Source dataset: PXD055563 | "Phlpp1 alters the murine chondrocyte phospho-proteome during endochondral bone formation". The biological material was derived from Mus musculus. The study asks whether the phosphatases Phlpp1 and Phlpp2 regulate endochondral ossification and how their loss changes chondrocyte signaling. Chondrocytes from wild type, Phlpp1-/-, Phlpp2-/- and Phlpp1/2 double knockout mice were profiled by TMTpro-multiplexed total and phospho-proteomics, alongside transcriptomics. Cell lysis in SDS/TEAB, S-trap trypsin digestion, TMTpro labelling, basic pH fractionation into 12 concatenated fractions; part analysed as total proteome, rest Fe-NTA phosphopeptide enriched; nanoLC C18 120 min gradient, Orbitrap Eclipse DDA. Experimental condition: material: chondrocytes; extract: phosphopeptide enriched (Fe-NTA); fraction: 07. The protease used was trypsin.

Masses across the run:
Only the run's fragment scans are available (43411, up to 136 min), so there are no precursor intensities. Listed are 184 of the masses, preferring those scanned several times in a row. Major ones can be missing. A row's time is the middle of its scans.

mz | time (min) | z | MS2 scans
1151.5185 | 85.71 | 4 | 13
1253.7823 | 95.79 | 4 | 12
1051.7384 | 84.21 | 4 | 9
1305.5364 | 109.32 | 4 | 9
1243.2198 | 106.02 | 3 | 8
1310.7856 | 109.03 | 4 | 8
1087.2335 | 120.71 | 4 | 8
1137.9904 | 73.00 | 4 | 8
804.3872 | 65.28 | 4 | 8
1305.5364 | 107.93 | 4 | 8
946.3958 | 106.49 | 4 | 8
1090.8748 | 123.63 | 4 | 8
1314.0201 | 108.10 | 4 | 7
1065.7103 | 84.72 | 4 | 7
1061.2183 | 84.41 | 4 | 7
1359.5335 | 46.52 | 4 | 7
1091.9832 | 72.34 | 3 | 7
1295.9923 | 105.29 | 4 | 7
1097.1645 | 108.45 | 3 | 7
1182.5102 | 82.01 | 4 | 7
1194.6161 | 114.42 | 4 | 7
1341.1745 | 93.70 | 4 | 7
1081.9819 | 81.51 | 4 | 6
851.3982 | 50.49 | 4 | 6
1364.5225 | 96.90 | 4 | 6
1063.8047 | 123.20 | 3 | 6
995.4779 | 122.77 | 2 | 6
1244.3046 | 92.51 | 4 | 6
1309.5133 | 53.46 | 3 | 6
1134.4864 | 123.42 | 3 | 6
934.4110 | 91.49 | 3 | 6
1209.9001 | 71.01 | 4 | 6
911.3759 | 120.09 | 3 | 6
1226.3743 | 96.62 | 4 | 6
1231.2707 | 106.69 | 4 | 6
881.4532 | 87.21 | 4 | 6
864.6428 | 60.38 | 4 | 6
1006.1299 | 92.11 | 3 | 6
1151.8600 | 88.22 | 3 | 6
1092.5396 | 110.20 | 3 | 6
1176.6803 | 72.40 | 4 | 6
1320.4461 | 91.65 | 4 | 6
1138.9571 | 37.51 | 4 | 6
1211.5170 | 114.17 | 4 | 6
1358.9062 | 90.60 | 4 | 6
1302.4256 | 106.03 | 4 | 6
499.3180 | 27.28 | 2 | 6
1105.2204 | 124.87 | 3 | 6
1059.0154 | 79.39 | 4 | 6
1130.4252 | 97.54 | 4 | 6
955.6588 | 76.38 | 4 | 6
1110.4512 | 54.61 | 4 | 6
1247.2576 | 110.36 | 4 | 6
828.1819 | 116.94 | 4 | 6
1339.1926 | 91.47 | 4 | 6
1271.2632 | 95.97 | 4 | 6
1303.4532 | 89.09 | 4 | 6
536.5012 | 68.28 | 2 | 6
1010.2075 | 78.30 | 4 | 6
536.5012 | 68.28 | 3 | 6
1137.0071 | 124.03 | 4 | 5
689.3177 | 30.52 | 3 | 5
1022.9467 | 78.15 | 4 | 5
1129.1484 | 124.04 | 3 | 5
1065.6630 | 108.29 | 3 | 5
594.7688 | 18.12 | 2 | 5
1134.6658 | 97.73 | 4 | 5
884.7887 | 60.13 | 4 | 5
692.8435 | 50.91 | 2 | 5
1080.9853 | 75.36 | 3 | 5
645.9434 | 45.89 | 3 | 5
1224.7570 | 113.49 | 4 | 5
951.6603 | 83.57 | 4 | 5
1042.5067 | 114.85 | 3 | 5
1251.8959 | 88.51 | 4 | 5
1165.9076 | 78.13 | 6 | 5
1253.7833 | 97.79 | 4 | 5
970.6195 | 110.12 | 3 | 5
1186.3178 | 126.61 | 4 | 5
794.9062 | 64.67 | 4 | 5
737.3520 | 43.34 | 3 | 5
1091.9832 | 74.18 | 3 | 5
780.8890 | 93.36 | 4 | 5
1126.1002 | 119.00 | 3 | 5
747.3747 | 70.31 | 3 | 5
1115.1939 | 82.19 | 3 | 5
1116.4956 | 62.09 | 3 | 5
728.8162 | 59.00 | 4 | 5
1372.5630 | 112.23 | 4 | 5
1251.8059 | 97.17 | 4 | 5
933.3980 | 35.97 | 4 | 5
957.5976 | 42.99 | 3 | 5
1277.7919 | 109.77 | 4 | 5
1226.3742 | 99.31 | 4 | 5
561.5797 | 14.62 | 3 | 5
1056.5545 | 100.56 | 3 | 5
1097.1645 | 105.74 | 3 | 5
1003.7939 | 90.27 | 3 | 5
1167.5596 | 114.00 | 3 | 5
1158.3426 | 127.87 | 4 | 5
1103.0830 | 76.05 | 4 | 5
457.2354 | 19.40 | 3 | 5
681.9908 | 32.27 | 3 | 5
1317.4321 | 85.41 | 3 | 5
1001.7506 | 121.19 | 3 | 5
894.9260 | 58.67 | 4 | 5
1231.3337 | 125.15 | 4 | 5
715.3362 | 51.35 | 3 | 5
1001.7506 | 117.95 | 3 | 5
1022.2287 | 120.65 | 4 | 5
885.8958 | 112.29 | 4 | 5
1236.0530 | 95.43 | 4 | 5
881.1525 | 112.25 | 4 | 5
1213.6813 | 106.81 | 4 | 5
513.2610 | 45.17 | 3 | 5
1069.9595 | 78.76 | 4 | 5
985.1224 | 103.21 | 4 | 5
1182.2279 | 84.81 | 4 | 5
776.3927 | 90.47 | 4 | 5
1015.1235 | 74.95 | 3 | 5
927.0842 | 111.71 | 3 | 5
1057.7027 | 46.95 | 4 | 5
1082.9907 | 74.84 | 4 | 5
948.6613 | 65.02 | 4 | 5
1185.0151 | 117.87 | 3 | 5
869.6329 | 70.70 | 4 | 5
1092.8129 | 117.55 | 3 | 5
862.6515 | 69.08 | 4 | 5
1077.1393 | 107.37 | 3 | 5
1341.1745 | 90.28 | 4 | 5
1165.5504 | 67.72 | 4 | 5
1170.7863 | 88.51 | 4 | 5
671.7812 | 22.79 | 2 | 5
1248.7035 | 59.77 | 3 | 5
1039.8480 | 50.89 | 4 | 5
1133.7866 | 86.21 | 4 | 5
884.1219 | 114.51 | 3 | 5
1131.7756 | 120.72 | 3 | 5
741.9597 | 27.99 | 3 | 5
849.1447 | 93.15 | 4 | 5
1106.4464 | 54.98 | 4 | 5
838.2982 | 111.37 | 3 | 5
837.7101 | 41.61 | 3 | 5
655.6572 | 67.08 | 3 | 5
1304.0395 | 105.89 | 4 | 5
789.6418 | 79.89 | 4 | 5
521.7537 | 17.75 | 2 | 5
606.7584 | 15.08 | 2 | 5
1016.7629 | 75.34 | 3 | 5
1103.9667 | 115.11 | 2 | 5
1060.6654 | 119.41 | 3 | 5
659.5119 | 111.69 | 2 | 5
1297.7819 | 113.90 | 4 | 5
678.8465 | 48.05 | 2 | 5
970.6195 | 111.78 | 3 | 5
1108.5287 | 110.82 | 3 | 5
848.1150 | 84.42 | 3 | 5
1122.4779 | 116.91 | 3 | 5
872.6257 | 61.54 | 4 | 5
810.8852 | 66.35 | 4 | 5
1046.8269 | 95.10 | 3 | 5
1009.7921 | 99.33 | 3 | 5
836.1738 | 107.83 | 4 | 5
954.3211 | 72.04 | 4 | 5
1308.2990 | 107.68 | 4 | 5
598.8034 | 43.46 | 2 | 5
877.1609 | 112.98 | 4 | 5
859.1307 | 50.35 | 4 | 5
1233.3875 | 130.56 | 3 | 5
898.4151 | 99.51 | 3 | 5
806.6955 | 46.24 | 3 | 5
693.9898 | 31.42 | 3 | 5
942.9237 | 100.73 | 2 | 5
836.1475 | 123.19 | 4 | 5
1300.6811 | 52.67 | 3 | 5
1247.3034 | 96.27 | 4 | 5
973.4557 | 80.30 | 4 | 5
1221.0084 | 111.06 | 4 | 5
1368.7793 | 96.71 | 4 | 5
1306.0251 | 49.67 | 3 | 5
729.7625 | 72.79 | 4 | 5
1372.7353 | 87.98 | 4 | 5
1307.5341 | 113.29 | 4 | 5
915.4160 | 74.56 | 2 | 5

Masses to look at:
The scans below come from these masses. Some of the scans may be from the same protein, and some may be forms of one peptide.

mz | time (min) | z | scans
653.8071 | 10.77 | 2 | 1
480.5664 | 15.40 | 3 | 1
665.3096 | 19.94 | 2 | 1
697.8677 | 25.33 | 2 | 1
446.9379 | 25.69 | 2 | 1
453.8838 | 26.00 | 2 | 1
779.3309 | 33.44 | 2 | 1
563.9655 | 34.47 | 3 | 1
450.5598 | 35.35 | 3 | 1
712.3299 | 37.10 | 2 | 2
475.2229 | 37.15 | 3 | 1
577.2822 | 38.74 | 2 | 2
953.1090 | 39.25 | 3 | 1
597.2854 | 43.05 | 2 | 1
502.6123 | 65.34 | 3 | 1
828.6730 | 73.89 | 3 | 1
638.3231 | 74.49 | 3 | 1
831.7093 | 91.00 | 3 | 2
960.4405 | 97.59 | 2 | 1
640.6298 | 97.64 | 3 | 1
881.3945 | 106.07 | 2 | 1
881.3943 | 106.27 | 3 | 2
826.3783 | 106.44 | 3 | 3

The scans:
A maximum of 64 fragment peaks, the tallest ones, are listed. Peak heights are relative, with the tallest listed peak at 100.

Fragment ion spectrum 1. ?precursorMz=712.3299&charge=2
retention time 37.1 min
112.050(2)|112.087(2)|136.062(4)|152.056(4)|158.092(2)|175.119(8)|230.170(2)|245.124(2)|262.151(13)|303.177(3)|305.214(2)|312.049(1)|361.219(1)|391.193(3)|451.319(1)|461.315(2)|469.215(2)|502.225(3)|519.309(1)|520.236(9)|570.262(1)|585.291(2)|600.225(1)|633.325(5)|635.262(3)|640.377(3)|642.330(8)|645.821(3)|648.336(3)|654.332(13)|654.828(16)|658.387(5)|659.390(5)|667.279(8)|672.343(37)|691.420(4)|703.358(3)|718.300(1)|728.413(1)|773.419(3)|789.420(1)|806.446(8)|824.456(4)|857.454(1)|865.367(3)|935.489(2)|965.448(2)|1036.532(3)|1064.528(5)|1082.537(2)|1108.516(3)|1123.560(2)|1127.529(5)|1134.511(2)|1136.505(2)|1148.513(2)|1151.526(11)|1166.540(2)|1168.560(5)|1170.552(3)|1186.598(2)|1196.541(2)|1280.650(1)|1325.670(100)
Ranking:
1) [TMTpro]-RFT[Phospho]DEESR | 0.99
Source protein: Bcl-2-associated transcription factor 1 (Bclaf1, Q8K019)
Ions assigned:
| m/z | ion |
|---|---|
| 112.087 | immonium R-NH3 |
| 158.092 | y1-NH3 |
| 175.119 | y1 |
| 245.124 | y2-NH3 |
| 262.151 | y2 |
| 305.214 | cleaved tag |
| 391.193 | y3 |
| 461.315 | b1 |
| 502.225 | y4-H2O |
| 520.236 | y4 |
| 635.262 | y5 |
| 691.420 | b3-H3PO4 |
| 718.300 | y6-H3PO4 |
| 806.446 | b4-H3PO4 |
| 865.367 | y7-H3PO4 |
| 935.489 | b5-H3PO4 |
| 1064.528 | b6-H3PO4 |

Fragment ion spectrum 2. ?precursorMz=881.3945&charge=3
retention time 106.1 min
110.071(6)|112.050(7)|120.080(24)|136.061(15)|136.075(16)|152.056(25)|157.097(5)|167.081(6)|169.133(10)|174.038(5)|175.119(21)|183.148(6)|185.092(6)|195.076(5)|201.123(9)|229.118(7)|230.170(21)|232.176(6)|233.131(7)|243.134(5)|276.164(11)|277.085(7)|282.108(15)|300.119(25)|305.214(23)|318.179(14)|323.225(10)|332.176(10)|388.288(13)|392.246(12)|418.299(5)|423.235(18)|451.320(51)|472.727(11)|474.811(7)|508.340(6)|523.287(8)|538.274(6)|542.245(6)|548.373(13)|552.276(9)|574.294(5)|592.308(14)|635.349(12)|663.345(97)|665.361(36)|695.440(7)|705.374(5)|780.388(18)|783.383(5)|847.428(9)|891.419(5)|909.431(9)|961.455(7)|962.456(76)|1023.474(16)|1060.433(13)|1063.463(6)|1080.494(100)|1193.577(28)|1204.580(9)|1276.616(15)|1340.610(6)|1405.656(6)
Ranking:
1) [TMTpro]-SMS[Phospho]APSDLEM[Oxidation]IGNEDLEFTR | 0.98
Source protein: HECT domain E3 ubiquitin protein ligase 4 (Hectd4, E9Q2E4)
Ions assigned:
| m/z | ion |
|---|---|
| 120.080 | immonium F |
| 157.097 | PS-CO internal |
| 167.081 | PS-H2O internal |
| 175.119 | y1 |
| 185.092 | PS internal |
| 201.123 | DL-CO internal |
| 229.118 | DL internal |
| 243.134 | LE internal |
| 276.164 | y2 |
| 277.085 | EM[Oxidation] internal |
| 282.108 | PSD-H2O internal |
| 300.119 | PSD internal |
| 305.214 | cleaved tag |
| 392.246 | b1 |
| 423.235 | y3 |
| 523.287 | b2 |
| 542.245 | PSDLE internal |
| 552.276 | y4 |
| 592.308 | b3-H3PO4 |
| 663.345 | b4-H3PO4 |
| 665.361 | y5 |
| 780.388 | y6 |
| 847.428 | b6-H3PO4 |
| 891.419 | y7-H2O |
| 909.431 | y7 |
| 962.456 | b7-H3PO4 |
| 1023.474 | y8 |
| 1060.433 | b7 |
| 1063.463 | y9-NH3 |
| 1080.494 | y9 |
| 1193.577 | y10 |
| 1204.580 | b9-H3PO4 |
| 1276.616 | y11-CH4SO |
| 1340.610 | y11 |
| 1405.656 | y12-CH4SO |

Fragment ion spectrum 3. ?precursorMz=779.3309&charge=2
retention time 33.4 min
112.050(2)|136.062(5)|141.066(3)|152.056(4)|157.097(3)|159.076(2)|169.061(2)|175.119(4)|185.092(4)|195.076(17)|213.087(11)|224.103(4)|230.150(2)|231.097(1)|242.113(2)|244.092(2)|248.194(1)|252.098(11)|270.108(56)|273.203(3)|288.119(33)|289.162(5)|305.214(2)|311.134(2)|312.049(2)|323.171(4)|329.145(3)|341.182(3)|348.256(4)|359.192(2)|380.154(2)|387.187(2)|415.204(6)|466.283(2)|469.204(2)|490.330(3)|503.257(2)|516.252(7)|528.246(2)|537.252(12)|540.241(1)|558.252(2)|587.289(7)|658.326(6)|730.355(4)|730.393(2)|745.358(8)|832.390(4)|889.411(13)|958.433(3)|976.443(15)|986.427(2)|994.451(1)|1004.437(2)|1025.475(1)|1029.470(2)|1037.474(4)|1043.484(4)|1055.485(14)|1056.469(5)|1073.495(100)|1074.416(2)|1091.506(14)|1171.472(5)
Ranking:
1) [Acetyl]-STGVPSGSSAATGS[Phospho]NR | 0.95
2) [Acetyl]-STGVPSGSSAAT[Phospho]GSNR | 0.05
The site of the modification is ambiguous.
Source protein: Vesicle-associated membrane protein 3 (Vamp3, P63024)
Ions assigned, taking the likeliest candidate:
| m/z | ion |
|---|---|
| 141.066 | TG-H2O internal |
| 157.097 | GV internal |
| 159.076 | TG internal |
| 175.119 | y1 |
| 185.092 | PS internal |
| 213.087 | b2-H2O |
| 224.103 | PSG-H2O internal |
| 231.097 | b2 |
| 242.113 | PSG internal |
| 270.108 | b3-H2O |
| 288.119 | b3 |
| 289.162 | y2 |
| 329.145 | PSGS internal |
| 341.182 | GVPS internal |
| 359.192 | a4 |
| 387.187 | b4 |
| 415.204 | y4-H3PO4 |
| 516.252 | y5-H3PO4 |
| 537.252 | y12-H3PO4++ |
| 587.289 | y6-H3PO4 |
| 658.326 | y7-H3PO4 |
| 745.358 | y8-H3PO4 |
| 832.390 | y9-H3PO4 |
| 889.411 | y10-H3PO4 |
| 976.443 | y11-H3PO4 |
| 1073.495 | y12-H3PO4 |
| 1074.416 | y11 |
| 1171.472 | y12 |

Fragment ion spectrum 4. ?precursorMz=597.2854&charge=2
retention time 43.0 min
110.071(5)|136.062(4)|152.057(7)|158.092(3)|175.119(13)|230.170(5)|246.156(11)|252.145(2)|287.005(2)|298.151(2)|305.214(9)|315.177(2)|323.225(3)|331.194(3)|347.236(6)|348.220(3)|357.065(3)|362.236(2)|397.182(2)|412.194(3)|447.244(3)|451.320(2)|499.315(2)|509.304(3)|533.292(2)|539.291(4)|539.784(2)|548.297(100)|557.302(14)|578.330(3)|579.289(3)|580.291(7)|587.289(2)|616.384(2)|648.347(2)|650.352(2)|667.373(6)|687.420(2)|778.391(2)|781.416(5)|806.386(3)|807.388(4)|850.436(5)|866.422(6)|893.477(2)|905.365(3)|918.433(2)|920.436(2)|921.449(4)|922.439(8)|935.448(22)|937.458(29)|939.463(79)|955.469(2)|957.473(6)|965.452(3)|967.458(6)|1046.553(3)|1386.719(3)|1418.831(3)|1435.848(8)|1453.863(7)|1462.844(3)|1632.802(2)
Ranking:
1) [TMTpro]-GFSANS[Phospho]AR | 0.98
Source protein: Keratin, type II cytoskeletal 6B (KRT6B, P04259, Homo sapiens) (or a close relative), a common contaminant
Ions assigned:
| m/z | ion |
|---|---|
| 158.092 | y1-NH3 |
| 175.119 | y1 |
| 246.156 | y2 |
| 305.214 | cleaved tag |
| 315.177 | y3-H3PO4 |
| 362.236 | b1 |
| 509.304 | b2 |
| 548.297 | precursor-H3PO4++ |
| 578.330 | b3-H2O |
| 587.289 | y6-H3PO4 |
| 667.373 | b4 |
| 781.416 | b5 |
| 850.436 | b6-H3PO4 |

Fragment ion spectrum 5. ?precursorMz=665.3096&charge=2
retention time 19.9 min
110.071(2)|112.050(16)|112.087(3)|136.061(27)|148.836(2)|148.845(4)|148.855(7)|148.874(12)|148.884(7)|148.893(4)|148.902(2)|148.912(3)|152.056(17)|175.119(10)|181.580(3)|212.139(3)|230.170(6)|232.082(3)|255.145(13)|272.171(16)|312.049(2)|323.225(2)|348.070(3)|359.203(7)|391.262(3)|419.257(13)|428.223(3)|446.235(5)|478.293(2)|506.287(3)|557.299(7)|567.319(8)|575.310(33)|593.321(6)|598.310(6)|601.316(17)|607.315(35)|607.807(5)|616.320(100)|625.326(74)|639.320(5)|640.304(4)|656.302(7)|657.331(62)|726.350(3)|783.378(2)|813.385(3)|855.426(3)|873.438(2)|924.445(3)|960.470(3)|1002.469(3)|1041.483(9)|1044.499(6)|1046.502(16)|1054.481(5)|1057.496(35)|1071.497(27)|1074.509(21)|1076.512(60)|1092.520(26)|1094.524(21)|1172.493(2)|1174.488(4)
Ranking:
1) [TMTpro]-NSS[Phospho]PNSSPR | 0.99
Source protein: Ubiquitin carboxyl-terminal hydrolase 32 (Usp32, F8VPZ3)
Ions assigned:
| m/z | ion |
|---|---|
| 112.087 | immonium R-NH3 |
| 175.119 | y1 |
| 255.145 | y2-NH3 |
| 272.171 | y2 |
| 359.203 | y3 |
| 391.262 | a1 |
| 419.257 | b1 |
| 428.223 | y4-H2O |
| 446.235 | y4 |
| 478.293 | a2 |
| 506.287 | b2 |
| 575.310 | b3-H3PO4 |
| 616.320 | precursor-H3PO4++ |
| 639.320 | y6-H2O |
| 640.304 | y6-NH3 |
| 656.302 | precursor-H2O++ |
| 657.331 | y6 |
| 726.350 | y7-H3PO4 |
| 813.385 | y8-H3PO4 |
| 873.438 | b6-H3PO4 |
| 960.470 | b7-H3PO4 |

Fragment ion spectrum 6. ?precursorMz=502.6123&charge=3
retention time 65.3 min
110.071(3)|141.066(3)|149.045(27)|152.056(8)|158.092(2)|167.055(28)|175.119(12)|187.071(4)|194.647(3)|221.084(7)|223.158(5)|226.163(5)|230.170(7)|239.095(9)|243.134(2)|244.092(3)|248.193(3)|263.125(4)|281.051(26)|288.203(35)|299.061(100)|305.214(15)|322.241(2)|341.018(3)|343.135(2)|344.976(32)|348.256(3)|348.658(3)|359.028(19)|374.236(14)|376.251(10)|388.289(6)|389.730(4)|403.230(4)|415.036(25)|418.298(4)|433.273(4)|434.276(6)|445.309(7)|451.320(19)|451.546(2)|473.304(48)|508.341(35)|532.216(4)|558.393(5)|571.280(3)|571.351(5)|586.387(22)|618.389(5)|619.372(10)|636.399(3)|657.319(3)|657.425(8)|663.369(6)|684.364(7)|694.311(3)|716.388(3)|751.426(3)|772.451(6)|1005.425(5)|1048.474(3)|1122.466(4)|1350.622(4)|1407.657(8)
Ranking:
1) [TMTpro]-S[Phospho]VLADQGK[TMTpro] | 0.99
Source protein: Bcl-2-associated transcription factor 1 (Bclaf1, Q8K019)
Ions assigned:
| m/z | ion |
|---|---|
| 226.163 | y1++ |
| 305.214 | cleaved tag |
| 451.320 | y1 |
| 473.304 | b2-H3PO4 |
| 508.341 | y2 |
| 571.280 | b2 |
| 586.387 | b3-H3PO4 |
| 618.389 | y3-H2O |
| 619.372 | y3-NH3 |
| 636.399 | y3 |
| 657.425 | b4-H3PO4 |
| 684.364 | b3 |
| 751.426 | y4 |
| 772.451 | b5-H3PO4 |

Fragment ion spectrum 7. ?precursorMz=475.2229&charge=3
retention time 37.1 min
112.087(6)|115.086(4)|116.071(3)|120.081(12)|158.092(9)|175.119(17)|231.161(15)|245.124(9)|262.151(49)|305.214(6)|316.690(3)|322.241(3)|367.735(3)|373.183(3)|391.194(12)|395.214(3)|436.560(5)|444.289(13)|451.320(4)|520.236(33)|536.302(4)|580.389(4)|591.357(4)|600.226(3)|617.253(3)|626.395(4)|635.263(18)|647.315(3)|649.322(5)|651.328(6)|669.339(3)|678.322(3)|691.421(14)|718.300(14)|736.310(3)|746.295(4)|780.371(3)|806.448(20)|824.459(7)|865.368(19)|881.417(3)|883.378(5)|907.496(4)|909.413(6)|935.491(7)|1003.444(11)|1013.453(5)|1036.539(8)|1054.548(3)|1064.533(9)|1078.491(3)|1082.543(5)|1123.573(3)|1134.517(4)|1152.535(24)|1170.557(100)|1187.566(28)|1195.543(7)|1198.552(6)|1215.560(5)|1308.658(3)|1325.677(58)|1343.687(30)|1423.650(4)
The same neutral mass as scan 1, at another charge and at about the same time. Shared peaks include that scan's y1, y2, y3, y4 and y5.
Ranking:
1) [TMTpro]-RFT[Phospho]DEESR | 0.99
Source protein: Bcl-2-associated transcription factor 1 (Bclaf1, Q8K019)
Ions assigned:
| m/z | ion |
|---|---|
| 112.087 | immonium R-NH3 |
| 120.081 | immonium F |
| 158.092 | y1-NH3 |
| 175.119 | y1 |
| 231.161 | b1++ |
| 245.124 | y2-NH3 |
| 262.151 | y2 |
| 305.214 | cleaved tag |
| 373.183 | y3-H2O |
| 391.194 | y3 |
| 520.236 | y4 |
| 580.389 | a2 |
| 591.357 | b2-NH3 |
| 617.253 | y5-H2O |
| 635.263 | y5 |
| 691.421 | b3-H3PO4 |
| 718.300 | y6-H3PO4 |
| 806.448 | b4-H3PO4 |
| 865.368 | y7-H3PO4 |
| 935.491 | b5-H3PO4 |
| 1064.533 | b6-H3PO4 |
| 1423.650 | precursor |

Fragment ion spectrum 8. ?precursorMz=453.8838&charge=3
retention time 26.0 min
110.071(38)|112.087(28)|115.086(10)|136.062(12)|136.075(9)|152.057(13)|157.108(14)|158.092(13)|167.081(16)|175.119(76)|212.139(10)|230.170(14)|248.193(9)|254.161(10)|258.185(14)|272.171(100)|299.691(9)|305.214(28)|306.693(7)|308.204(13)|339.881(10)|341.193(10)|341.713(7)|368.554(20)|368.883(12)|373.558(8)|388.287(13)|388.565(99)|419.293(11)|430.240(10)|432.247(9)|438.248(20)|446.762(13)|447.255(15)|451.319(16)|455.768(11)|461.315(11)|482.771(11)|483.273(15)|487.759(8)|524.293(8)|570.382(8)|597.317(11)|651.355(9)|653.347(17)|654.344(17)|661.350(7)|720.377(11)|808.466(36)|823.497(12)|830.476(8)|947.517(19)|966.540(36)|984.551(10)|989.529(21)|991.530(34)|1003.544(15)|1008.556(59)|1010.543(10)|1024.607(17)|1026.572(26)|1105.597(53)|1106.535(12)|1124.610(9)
Ranking:
1) [TMTpro]-RHS[Phospho]RS[Phospho]PR | 0.99
Source protein: Bcl-2-associated transcription factor 1 (Bclaf1, Q8K019)
Ions assigned:
| m/z | ion |
|---|---|
| 110.071 | immonium H |
| 112.087 | immonium R-NH3 |
| 157.108 | y1-H2O |
| 158.092 | y1-NH3 |
| 175.119 | y1 |
| 254.161 | y2-H2O |
| 272.171 | y2 |
| 299.691 | b2++ |
| 305.214 | cleaved tag |
| 341.193 | y3-H3PO4 |
| 461.315 | b1 |
| 570.382 | a2 |
| 823.497 | b4-H3PO4 |

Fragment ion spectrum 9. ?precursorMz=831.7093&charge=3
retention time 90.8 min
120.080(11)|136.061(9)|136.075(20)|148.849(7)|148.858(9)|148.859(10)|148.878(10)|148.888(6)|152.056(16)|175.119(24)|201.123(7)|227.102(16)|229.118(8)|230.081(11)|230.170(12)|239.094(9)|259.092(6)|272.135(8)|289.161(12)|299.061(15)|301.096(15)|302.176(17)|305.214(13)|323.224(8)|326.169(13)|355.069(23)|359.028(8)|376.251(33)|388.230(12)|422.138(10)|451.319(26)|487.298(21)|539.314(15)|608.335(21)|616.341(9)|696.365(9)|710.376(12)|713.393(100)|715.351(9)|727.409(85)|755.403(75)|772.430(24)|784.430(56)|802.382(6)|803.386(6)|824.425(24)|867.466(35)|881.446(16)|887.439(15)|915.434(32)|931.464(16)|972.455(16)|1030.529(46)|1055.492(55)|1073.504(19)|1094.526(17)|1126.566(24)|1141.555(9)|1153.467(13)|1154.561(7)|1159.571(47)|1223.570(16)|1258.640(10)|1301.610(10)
Ranking:
1) [TMTpro]-AYS[Phospho]FC[Carbamidomethyl]GTVEYM[Oxidation]APEVVNR | 0.99
Source protein: Ribosomal protein S6 kinase alpha-3 (Rps6ka3, P18654) (or a close relative)
Ions assigned:
| m/z | ion |
|---|---|
| 120.080 | immonium F |
| 136.075 | immonium Y |
| 175.119 | y1 |
| 201.123 | TV internal |
| 227.102 | PE internal |
| 229.118 | VE internal |
| 272.135 | y2-NH3 |
| 289.161 | y2 |
| 305.214 | cleaved tag |
| 326.169 | PEV internal |
| 376.251 | b1 |
| 388.230 | y3 |
| 487.298 | y4 |
| 539.314 | b2 |
| 608.335 | b3-H3PO4 |
| 616.341 | y5 |
| 696.365 | y6-NH3 |
| 713.393 | y6 |
| 755.403 | b4-H3PO4 |
| 784.430 | y7 |
| 867.466 | y8-CH4SO |
| 915.434 | b5-H3PO4 |
| 931.464 | y8 |
| 972.455 | b6-H3PO4 |
| 1030.529 | y9-CH4SO |
| 1073.504 | b7-H3PO4 |
| 1094.526 | y9 |
| 1153.467 | b7-H2O |
| 1159.571 | y10-CH4SO |
| 1223.570 | y10 |
| 1258.640 | y11-CH4SO |
| 1301.610 | b9-H3PO4 |

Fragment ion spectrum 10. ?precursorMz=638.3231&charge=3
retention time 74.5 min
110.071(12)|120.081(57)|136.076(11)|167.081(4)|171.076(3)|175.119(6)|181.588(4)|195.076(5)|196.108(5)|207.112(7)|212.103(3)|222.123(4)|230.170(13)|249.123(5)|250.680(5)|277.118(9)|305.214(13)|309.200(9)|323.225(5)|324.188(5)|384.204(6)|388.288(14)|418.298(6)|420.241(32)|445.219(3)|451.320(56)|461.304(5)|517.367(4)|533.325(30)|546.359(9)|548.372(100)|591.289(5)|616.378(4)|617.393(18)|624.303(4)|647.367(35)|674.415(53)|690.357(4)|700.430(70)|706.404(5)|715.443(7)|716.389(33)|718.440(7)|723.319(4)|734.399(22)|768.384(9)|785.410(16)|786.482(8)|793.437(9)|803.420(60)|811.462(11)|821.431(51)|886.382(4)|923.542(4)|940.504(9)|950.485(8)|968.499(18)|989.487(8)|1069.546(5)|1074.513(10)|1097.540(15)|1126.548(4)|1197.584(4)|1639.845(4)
Ranking:
1) [TMTpro]-DLNSSFETS[Phospho]PK[TMTpro] | 0.99
Source protein: Serine/threonine-protein kinase VRK3 (Vrk3, Q8K3G5)
Ions assigned:
| m/z | ion |
|---|---|
| 120.081 | immonium F |
| 249.123 | FE-CO internal |
| 277.118 | FE internal |
| 305.214 | cleaved tag |
| 309.200 | y3-H3PO4++ |
| 420.241 | b1 |
| 451.320 | y1 |
| 533.325 | b2 |
| 548.372 | y2 |
| 617.393 | y3-H3PO4 |
| 647.367 | b3 |
| 706.404 | a4 |
| 716.389 | b4-H2O |
| 718.440 | y4-H3PO4 |
| 734.399 | b4 |
| 793.437 | a5 |
| 803.420 | b5-H2O |
| 821.431 | b5 |
| 940.504 | a6 |
| 950.485 | b6-H2O |
| 968.499 | b6 |
| 1069.546 | a7 |
| 1074.513 | y6-H2O |
| 1097.540 | b7 |

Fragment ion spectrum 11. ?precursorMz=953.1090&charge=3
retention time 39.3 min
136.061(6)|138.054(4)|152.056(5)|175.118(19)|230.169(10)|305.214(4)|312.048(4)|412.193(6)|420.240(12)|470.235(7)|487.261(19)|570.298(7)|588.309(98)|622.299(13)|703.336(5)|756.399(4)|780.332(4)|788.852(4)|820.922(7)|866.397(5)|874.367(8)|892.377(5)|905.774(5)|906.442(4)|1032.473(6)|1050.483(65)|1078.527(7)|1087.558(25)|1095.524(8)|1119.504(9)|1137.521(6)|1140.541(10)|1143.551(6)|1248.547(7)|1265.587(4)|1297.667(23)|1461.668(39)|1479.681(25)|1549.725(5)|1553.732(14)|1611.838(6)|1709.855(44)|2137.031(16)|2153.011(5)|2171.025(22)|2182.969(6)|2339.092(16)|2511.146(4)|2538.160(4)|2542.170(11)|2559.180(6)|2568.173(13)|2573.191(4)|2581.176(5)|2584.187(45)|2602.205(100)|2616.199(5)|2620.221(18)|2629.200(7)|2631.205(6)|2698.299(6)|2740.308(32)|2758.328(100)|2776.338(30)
Ranking:
1) [TMTpro]-DSDK[TMTpro]EDGRES[Phospho]PSYDTPSQR | 0.99
Source protein: Sodium bicarbonate cotransporter 3 (Slc4a7, Q8BTY2)
Ions assigned:
| m/z | ion |
|---|---|
| 175.118 | y1 |
| 305.214 | cleaved tag |
| 420.240 | b1 |
| 470.235 | y4-NH3 |
| 487.261 | y4 |
| 570.298 | y5-H2O |
| 588.309 | y5 |
| 622.299 | b3 |
| 703.336 | y6 |
| 756.399 | b8++ |
| 780.332 | y13++ |
| 788.852 | y14-H3PO4++ |
| 820.922 | b9++ |
| 866.397 | y7 |
| 1032.473 | y9-H2O |
| 1050.483 | y9 |
| 1119.504 | y10-H3PO4 |
| 1248.547 | y11-H3PO4 |
| 1461.668 | y13-H3PO4 |
| 1709.855 | b10-H3PO4 |

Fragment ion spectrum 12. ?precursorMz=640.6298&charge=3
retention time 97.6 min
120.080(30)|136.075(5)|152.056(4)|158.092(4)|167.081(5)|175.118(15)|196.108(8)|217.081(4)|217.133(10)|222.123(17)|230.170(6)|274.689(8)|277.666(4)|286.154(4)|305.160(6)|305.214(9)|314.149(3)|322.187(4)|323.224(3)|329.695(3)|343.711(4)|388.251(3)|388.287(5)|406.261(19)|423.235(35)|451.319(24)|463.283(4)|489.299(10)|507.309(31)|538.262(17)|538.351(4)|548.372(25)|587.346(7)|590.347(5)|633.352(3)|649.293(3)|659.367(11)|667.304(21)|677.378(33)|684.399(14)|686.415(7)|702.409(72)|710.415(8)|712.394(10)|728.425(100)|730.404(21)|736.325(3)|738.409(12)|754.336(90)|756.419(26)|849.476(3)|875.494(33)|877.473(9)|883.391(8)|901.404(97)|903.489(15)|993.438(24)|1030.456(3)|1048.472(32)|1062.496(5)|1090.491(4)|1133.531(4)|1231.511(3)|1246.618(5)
Ranking:
1) [TMTpro]-TTTS[Phospho]PFFSEDTFR | 0.70
2) [TMTpro]-TTT[Phospho]SPFFSEDTFR | 0.25
The site of the modification is ambiguous.
Source protein: Zinc finger protein 827 (Znf827, Q505G8)
Ions assigned, taking the likeliest candidate:
| m/z | ion |
|---|---|
| 120.080 | immonium F |
| 158.092 | y1-NH3 |
| 175.118 | y1 |
| 217.081 | SE internal |
| 305.160 | y2-NH3 |
| 305.214 | cleaved tag |
| 322.187 | y2 |
| 406.261 | b1 |
| 423.235 | y3 |
| 489.299 | b2-H2O |
| 507.309 | b2 |
| 538.262 | y4 |
| 590.347 | b3-H2O |
| 649.293 | y5-H2O |
| 667.304 | y5 |
| 677.378 | b4-H3PO4 |
| 736.325 | y6-H2O |
| 754.336 | y6 |
| 883.391 | y7-H2O |
| 901.404 | y7 |
| 1030.456 | y8-H2O |
| 1048.472 | y8 |

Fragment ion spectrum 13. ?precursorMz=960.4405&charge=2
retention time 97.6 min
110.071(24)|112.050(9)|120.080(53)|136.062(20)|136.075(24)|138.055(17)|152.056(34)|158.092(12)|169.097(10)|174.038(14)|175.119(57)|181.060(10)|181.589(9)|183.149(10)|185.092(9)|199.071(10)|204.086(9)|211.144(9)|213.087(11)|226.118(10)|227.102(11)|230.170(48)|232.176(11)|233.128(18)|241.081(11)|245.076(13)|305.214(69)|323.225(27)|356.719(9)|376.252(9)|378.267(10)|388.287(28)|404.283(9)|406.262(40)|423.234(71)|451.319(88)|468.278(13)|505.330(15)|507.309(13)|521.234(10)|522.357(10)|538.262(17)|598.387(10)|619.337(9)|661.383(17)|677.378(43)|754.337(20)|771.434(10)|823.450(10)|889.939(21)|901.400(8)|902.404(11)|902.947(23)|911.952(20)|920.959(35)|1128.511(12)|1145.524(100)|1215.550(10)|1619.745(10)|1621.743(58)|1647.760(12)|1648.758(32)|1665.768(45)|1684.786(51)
Ranking:
1) [TMTpro]-TTTS[Phospho]PFFSEDTFR | 0.85
2) [TMTpro]-TTT[Phospho]SPFFSEDTFR | 0.15
The site of the modification is ambiguous.
Source protein: Zinc finger protein 827 (Znf827, Q505G8)
Ions assigned, taking the likeliest candidate:
| m/z | ion |
|---|---|
| 120.080 | immonium F |
| 158.092 | y1-NH3 |
| 175.119 | y1 |
| 305.214 | cleaved tag |
| 378.267 | a1 |
| 406.262 | b1 |
| 423.234 | y3 |
| 507.309 | b2 |
| 521.234 | y4-NH3 |
| 538.262 | y4 |
| 677.378 | b4-H3PO4 |
| 754.337 | y6 |
| 901.400 | y7 |
| 1145.524 | y9 |

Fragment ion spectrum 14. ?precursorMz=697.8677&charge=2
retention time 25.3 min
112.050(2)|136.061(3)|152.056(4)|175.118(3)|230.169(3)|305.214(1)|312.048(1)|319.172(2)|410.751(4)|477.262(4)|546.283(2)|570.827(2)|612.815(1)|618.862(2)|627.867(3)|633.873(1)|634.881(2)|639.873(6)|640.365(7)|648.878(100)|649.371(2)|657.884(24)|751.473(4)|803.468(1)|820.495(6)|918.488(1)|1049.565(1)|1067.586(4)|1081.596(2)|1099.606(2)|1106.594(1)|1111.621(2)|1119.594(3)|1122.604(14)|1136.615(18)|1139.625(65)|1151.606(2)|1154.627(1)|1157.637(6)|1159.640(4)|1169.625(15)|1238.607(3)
Ranking:
1) [TMTpro]-GDS[Phospho]K[TMTpro]GSR | 0.99
Source protein: Bcl-2-associated transcription factor 1 (Bclaf1, Q8K019) (or a close relative)
Ions assigned:
| m/z | ion |
|---|---|
| 175.118 | y1 |
| 305.214 | cleaved tag |
| 319.172 | y3 |
| 410.751 | y5-H3PO4++ |
| 477.262 | b2 |
| 546.283 | b3-H3PO4 |
| 648.878 | precursor-H3PO4++ |
| 751.473 | y4 |
| 820.495 | y5-H3PO4 |

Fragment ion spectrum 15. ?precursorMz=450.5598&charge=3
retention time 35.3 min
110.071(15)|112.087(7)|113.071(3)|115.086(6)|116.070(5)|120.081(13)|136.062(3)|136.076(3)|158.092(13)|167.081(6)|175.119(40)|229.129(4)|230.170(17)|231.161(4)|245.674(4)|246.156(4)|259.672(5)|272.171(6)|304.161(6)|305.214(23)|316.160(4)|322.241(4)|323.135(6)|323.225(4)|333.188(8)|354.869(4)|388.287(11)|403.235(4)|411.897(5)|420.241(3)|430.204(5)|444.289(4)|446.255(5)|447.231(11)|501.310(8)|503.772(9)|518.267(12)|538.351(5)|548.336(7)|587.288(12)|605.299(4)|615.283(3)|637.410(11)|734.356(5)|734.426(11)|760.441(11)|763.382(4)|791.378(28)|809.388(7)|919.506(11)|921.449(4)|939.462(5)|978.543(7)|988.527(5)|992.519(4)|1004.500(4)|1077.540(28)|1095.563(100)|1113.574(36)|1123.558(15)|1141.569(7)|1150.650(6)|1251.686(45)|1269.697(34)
Ranking:
1) [TMTpro]-RGFS[Phospho]ANSAR | 0.99
Source protein: Keratin, type II cytoskeletal 6B (KRT6B, P04259, Homo sapiens) (or a close relative), a common contaminant
Ions assigned:
| m/z | ion |
|---|---|
| 112.087 | immonium R-NH3 |
| 120.081 | immonium F |
| 158.092 | y1-NH3 |
| 175.119 | y1 |
| 229.129 | y2-NH3 |
| 231.161 | b1++ |
| 246.156 | y2 |
| 259.672 | b2++ |
| 305.214 | cleaved tag |
| 316.160 | y3-NH3 |
| 333.188 | y3 |
| 403.235 | b5-H3PO4++ |
| 430.204 | y4-NH3 |
| 447.231 | y4 |
| 501.310 | b2-NH3 |
| 503.772 | b7-H3PO4++ |
| 518.267 | y5 |
| 587.288 | y6-H3PO4 |
| 637.410 | a3 |
| 734.356 | y7-H3PO4 |
| 734.426 | b4-H3PO4 |
| 791.378 | y8-H3PO4 |
| 919.506 | b6-H3PO4 |

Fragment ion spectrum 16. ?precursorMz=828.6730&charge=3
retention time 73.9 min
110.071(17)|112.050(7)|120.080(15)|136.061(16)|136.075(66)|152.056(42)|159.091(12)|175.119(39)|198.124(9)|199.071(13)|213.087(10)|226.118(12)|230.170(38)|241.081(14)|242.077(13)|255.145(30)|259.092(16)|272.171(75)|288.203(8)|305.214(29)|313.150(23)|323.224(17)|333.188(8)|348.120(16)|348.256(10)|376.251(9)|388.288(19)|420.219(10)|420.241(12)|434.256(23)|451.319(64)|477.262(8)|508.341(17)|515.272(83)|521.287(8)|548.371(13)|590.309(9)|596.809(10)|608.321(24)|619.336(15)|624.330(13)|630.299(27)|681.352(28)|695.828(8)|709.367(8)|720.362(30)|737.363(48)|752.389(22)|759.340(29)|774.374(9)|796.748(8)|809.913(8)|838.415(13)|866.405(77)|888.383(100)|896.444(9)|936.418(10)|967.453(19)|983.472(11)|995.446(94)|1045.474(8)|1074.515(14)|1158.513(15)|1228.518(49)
Ranking:
1) [TMTpro]-ESSEEEYDS[Phospho]GVEEDGWPR | 0.98
Source protein: ATP-dependent clpX-like chaperone, mitochondrial (Clpx, Q9JHS4)
Ions assigned:
| m/z | ion |
|---|---|
| 136.075 | immonium Y |
| 159.091 | immonium W |
| 175.119 | y1 |
| 241.081 | EE-H2O internal |
| 255.145 | y2-NH3 |
| 259.092 | EE internal |
| 272.171 | y2 |
| 305.214 | cleaved tag |
| 434.256 | b1 |
| 515.272 | y4 |
| 521.287 | b2 |
| 590.309 | b3-H2O |
| 608.321 | b3 |
| 630.299 | y5 |
| 709.367 | a4 |
| 737.363 | b4 |
| 759.340 | y6 |
| 838.415 | a5 |
| 866.405 | b5 |
| 888.383 | y7 |
| 967.453 | a6 |
| 995.446 | b6 |
| 1158.513 | b7 |
| 1228.518 | y11-H3PO4 |

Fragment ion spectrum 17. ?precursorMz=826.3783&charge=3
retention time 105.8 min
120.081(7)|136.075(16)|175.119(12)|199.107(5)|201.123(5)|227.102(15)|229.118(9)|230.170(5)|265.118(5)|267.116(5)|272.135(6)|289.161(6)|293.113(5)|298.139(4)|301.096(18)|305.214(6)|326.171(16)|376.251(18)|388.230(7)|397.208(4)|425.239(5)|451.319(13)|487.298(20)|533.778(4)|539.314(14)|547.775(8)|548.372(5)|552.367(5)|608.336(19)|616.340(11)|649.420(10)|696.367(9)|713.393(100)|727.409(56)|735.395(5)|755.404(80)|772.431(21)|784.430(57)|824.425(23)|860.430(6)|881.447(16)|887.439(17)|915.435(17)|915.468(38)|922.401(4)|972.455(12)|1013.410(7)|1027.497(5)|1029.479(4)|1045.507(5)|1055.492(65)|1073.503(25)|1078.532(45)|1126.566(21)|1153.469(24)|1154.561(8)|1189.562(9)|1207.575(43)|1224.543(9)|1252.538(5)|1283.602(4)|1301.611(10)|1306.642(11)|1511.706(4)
Against scan 9, this peptide measures about 15.99 Da lighter. Recurring here: that scan's b2, y1, y2, y3, y4, y5, y6 and y7. Shifted by that mass: scan 9's y8 to 915.468, y9 to 1078.532, y10 to 1207.575.
Ranking:
1) [TMTpro]-AYS[Phospho]FC[Carbamidomethyl]GTVEYMAPEVVNR | 0.99
Source protein: Ribosomal protein S6 kinase alpha-3 (Rps6ka3, P18654) (or a close relative)
Ions assigned:
| m/z | ion |
|---|---|
| 120.081 | immonium F |
| 136.075 | immonium Y |
| 175.119 | y1 |
| 199.107 | PE-CO internal |
| 201.123 | TV internal |
| 227.102 | PE internal |
| 229.118 | VE internal |
| 265.118 | EY-CO internal |
| 272.135 | y2-NH3 |
| 289.161 | y2 |
| 293.113 | EY internal |
| 298.139 | APE internal |
| 305.214 | cleaved tag |
| 326.171 | PEV internal |
| 376.251 | b1 |
| 388.230 | y3 |
| 397.208 | APEV internal |
| 425.239 | PEVV internal |
| 487.298 | y4 |
| 539.314 | b2 |
| 608.336 | b3-H3PO4 |
| 616.340 | y5 |
| 696.367 | y6-NH3 |
| 713.393 | y6 |
| 755.404 | b4-H3PO4 |
| 784.430 | y7 |
| 915.435 | b5-H3PO4 |
| 915.468 | y8 |
| 972.455 | b6-H3PO4 |
| 1013.410 | b5 |
| 1073.503 | b7-H3PO4 |
| 1078.532 | y9 |
| 1153.469 | b7-H2O |
| 1189.562 | y10-H2O |
| 1207.575 | y10 |
| 1252.538 | b8-H2O |
| 1301.611 | b9-H3PO4 |
| 1306.642 | y11 |

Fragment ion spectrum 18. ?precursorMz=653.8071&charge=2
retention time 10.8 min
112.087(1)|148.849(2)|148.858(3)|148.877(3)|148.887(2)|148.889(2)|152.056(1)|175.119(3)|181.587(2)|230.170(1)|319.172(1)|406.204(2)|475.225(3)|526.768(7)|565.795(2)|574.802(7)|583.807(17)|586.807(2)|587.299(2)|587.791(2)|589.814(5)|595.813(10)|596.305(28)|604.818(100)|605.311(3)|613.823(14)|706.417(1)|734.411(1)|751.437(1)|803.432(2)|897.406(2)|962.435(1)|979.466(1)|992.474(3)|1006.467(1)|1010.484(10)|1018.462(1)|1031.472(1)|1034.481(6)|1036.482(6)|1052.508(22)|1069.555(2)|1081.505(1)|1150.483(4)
Ranking:
1) [TMTpro]-GSRES[Phospho]SGSR | 0.95
Source protein: Bcl-2-associated transcription factor 1 (Bclaf1, Q8K019)
Ions assigned:
| m/z | ion |
|---|---|
| 112.087 | immonium R-NH3 |
| 175.119 | y1 |
| 319.172 | y3 |
| 406.204 | y4 |
| 475.225 | y5-H3PO4 |
| 604.818 | precursor-H3PO4++ |
| 706.417 | a4 |
| 734.411 | b4 |
| 803.432 | b5-H3PO4 |

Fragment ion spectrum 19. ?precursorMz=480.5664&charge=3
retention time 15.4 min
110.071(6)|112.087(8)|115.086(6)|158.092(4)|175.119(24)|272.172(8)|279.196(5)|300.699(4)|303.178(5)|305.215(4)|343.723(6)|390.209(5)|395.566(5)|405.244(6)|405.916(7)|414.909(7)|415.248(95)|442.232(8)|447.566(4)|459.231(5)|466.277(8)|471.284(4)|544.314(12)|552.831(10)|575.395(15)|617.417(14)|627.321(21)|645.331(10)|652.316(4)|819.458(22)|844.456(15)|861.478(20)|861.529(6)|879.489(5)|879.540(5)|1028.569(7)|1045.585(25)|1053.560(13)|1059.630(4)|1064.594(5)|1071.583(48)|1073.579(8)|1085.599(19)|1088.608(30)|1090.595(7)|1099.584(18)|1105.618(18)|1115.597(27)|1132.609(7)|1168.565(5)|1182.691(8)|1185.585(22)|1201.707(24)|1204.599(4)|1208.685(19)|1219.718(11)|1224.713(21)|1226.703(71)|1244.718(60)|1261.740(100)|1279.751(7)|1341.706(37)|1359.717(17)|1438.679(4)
Ranking:
1) [TMTpro]-RRS[Phospho]VS[Phospho]SQR | 0.85
2) [TMTpro]-RRS[Phospho]VSS[Phospho]QR | 0.05
The site of the modification is ambiguous.
Source protein: Bcl-2-associated transcription factor 1 (Bclaf1, Q8K019)
Ions assigned, taking the likeliest candidate:
| m/z | ion |
|---|---|
| 112.087 | immonium R-NH3 |
| 158.092 | y1-NH3 |
| 175.119 | y1 |
| 300.699 | b2-NH3++ |
| 303.178 | y2 |
| 305.215 | cleaved tag |
| 343.723 | b3-H3PO4++ |
| 390.209 | y3 |
| 459.231 | y4-H3PO4 |
| 617.417 | b2 |

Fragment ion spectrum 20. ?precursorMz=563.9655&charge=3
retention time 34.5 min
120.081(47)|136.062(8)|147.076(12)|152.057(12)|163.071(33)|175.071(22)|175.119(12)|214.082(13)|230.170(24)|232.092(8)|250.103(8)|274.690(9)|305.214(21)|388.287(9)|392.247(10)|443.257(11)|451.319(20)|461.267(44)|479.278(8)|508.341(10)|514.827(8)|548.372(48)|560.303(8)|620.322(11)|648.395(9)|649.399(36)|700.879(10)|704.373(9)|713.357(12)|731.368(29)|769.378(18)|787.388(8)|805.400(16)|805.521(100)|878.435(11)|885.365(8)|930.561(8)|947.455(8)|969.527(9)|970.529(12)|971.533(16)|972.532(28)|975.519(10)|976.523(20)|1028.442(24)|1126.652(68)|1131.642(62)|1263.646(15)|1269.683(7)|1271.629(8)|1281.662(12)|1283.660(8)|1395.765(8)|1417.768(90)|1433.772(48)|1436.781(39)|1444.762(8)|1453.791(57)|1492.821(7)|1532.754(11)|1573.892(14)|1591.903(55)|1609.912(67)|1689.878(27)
Ranking:
1) [TMTpro]-SS[Phospho]PNDTRPK[TMTpro] | 0.98
Source protein: PHD finger protein 6 (Phf6, Q9D4J7)
Ions assigned:
| m/z | ion |
|---|---|
| 274.690 | y2++ |
| 305.214 | cleaved tag |
| 392.247 | b1 |
| 451.319 | y1 |
| 461.267 | b2-H3PO4 |
| 548.372 | y2 |
| 787.388 | b5-H3PO4 |
| 805.521 | y4 |
| 885.365 | b5 |
| 1131.642 | y7 |
| 1689.878 | precursor |

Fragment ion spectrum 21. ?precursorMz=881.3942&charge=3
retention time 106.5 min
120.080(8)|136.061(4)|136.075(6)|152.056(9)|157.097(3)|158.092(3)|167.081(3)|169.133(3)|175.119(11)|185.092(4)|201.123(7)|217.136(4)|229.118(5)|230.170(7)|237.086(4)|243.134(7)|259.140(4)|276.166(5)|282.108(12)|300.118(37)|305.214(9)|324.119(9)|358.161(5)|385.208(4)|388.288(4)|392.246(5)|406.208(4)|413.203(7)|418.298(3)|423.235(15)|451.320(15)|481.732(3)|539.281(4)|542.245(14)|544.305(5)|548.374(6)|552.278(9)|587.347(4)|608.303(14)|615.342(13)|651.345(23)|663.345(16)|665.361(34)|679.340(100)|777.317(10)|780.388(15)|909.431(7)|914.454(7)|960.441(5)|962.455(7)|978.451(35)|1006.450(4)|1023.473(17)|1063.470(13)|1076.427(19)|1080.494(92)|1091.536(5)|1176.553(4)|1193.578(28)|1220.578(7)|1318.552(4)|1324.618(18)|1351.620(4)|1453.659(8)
Same precursor as scan 2 and at about the same time. A modification may sit on another residue here, which would move the fragments between the two sites. Shared peaks include scan 2's y3, y4, y5, y6, y7, y8, y9 and y10.
Ranking:
1) [TMTpro]-SM[Oxidation]S[Phospho]APSDLEMIGNEDLEFTR | 0.98
Source protein: HECT domain E3 ubiquitin protein ligase 4 (Hectd4, E9Q2E4)
Ions assigned:
| m/z | ion |
|---|---|
| 120.080 | immonium F |
| 157.097 | PS-CO internal |
| 158.092 | y1-NH3 |
| 167.081 | PS-H2O internal |
| 175.119 | y1 |
| 185.092 | PS internal |
| 201.123 | DL-CO internal |
| 229.118 | DL internal |
| 243.134 | LE internal |
| 259.140 | y2-NH3 |
| 276.166 | y2 |
| 282.108 | PSD-H2O internal |
| 300.118 | PSD internal |
| 305.214 | cleaved tag |
| 358.161 | DLE internal |
| 392.246 | b1 |
| 406.208 | y3-NH3 |
| 413.203 | PSDL internal |
| 423.235 | y3 |
| 539.281 | b2 |
| 542.245 | PSDLE internal |
| 552.278 | y4 |
| 608.303 | b3-H3PO4 |
| 665.361 | y5 |
| 679.340 | b4-H3PO4 |
| 777.317 | b4 |
| 780.388 | y6 |
| 909.431 | y7 |
| 960.441 | y17-NH3++ |
| 978.451 | b7-H3PO4 |
| 1006.450 | y8-NH3 |
| 1023.473 | y8 |
| 1063.470 | y9-NH3 |
| 1076.427 | b7 |
| 1080.494 | y9 |
| 1091.536 | b8-H3PO4 |
| 1176.553 | y10-NH3 |
| 1193.578 | y10 |
| 1220.578 | b9-H3PO4 |
| 1318.552 | b9 |
| 1324.618 | y11 |
| 1351.620 | b10-H3PO4 |
| 1453.659 | y12 |

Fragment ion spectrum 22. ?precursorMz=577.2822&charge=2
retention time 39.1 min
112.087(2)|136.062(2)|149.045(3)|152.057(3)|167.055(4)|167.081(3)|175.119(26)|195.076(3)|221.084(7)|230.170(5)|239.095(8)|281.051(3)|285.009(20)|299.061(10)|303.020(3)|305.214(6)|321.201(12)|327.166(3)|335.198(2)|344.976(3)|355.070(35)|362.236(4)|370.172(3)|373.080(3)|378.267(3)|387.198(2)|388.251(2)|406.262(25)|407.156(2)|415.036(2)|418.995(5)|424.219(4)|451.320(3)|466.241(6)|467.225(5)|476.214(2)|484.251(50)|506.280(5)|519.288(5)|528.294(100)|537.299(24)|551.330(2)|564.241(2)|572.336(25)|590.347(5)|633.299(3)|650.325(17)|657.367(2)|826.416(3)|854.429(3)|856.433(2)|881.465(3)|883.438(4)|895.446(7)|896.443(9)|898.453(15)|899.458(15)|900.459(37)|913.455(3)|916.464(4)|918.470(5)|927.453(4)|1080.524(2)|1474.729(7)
Ranking:
1) [TMTpro]-TPS[Phospho]PPDR | 0.98
Source protein: E3 ubiquitin-protein ligase RNF168 (Rnf168, Q80XJ2)
Ions assigned:
| m/z | ion |
|---|---|
| 112.087 | immonium R-NH3 |
| 175.119 | y1 |
| 305.214 | cleaved tag |
| 370.172 | y3-NH3 |
| 378.267 | a1 |
| 387.198 | y3 |
| 406.262 | b1 |
| 466.241 | y4-H2O |
| 467.225 | y4-NH3 |
| 484.251 | y4 |
| 528.294 | precursor-H3PO4++ |
| 572.336 | b3-H3PO4 |
| 650.325 | y6-H3PO4 |
| 881.465 | b6-H3PO4 |

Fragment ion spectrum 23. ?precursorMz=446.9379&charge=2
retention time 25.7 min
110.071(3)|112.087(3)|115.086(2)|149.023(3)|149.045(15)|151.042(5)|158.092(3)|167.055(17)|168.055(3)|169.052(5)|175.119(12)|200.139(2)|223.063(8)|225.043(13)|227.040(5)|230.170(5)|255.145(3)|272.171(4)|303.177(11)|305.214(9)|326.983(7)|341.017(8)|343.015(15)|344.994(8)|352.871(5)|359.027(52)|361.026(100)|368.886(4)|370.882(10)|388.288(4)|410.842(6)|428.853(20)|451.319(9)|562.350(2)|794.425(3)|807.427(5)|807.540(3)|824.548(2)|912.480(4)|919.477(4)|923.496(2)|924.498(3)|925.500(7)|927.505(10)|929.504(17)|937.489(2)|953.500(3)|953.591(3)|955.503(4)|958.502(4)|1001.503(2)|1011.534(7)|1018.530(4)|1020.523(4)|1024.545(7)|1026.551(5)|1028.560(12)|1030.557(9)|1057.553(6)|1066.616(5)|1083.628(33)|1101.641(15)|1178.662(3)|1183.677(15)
Ranking: unassigned

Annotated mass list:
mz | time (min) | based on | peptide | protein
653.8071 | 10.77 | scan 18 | [TMTpro]-GSRES[Phospho]SGSR | Bclaf1
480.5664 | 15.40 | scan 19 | [TMTpro]-RRS[Phospho]VS[Phospho]SQR (site uncertain) | Bclaf1
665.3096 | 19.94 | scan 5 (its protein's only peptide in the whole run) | [TMTpro]-NSS[Phospho]PNSSPR | Usp32 (rests on one peptide)
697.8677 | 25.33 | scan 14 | [TMTpro]-GDS[Phospho]K[TMTpro]GSR | Bclaf1 (or a close relative)
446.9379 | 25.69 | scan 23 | unknown | -
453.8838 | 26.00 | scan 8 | [TMTpro]-RHS[Phospho]RS[Phospho]PR | Bclaf1
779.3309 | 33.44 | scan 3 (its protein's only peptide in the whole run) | [Acetyl]-STGVPSGSSAATGS[Phospho]NR (site uncertain) | Vamp3 (rests on one peptide)
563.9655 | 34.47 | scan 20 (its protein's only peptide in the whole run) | [TMTpro]-SS[Phospho]PNDTRPK[TMTpro] | Phf6 (rests on one peptide)
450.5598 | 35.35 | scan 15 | [TMTpro]-RGFS[Phospho]ANSAR | KRT6B of Homo sapiens (or a close relative), a contaminant
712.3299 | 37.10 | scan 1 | [TMTpro]-RFT[Phospho]DEESR | Bclaf1
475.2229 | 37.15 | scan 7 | [TMTpro]-RFT[Phospho]DEESR | Bclaf1
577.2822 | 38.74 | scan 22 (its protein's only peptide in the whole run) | [TMTpro]-TPS[Phospho]PPDR | Rnf168 (rests on one peptide)
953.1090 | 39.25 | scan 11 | [TMTpro]-DSDK[TMTpro]EDGRES[Phospho]PSYDTPSQR | Slc4a7
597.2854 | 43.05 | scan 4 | [TMTpro]-GFSANS[Phospho]AR | KRT6B of Homo sapiens (or a close relative), a contaminant
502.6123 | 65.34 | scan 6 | [TMTpro]-S[Phospho]VLADQGK[TMTpro] | Bclaf1
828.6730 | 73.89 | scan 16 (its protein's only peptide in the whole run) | [TMTpro]-ESSEEEYDS[Phospho]GVEEDGWPR | Clpx (rests on one peptide)
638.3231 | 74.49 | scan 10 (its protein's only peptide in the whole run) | [TMTpro]-DLNSSFETS[Phospho]PK[TMTpro] | Vrk3 (rests on one peptide)
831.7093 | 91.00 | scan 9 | [TMTpro]-AYS[Phospho]FC[Carbamidomethyl]GTVEYM[Oxidation]APEVVNR | Rps6ka3 (or a close relative)
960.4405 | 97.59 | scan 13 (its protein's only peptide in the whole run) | [TMTpro]-TTTS[Phospho]PFFSEDTFR (site uncertain) | Znf827 (rests on one peptide)
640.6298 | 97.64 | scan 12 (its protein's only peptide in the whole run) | [TMTpro]-TTTS[Phospho]PFFSEDTFR (site uncertain) | Znf827 (rests on one peptide)
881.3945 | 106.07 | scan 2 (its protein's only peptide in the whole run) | [TMTpro]-SMS[Phospho]APSDLEM[Oxidation]IGNEDLEFTR | Hectd4 (rests on one peptide)
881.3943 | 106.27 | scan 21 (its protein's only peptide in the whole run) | [TMTpro]-SM[Oxidation]S[Phospho]APSDLEMIGNEDLEFTR | Hectd4 (rests on one peptide)
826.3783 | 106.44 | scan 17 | [TMTpro]-AYS[Phospho]FC[Carbamidomethyl]GTVEYMAPEVVNR | Rps6ka3 (or a close relative)

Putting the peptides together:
- Scans 1, 6, 7, 8, 14, 18 and 19: 6 peptides of Bcl-2-associated transcription factor 1 (Bclaf1, Q8K019). These scans cover residues 100-106, 117-124, 337-344, 412-419 and 707-719 of its 919 residues. 1 of the peptides could also come from a close relative.
- Scans 4 and 15: 2 peptides of Keratin, type II cytoskeletal 6B (KRT6B, P04259, Homo sapiens), a common contaminant. These scans cover residues 16-24 of its 564 residues.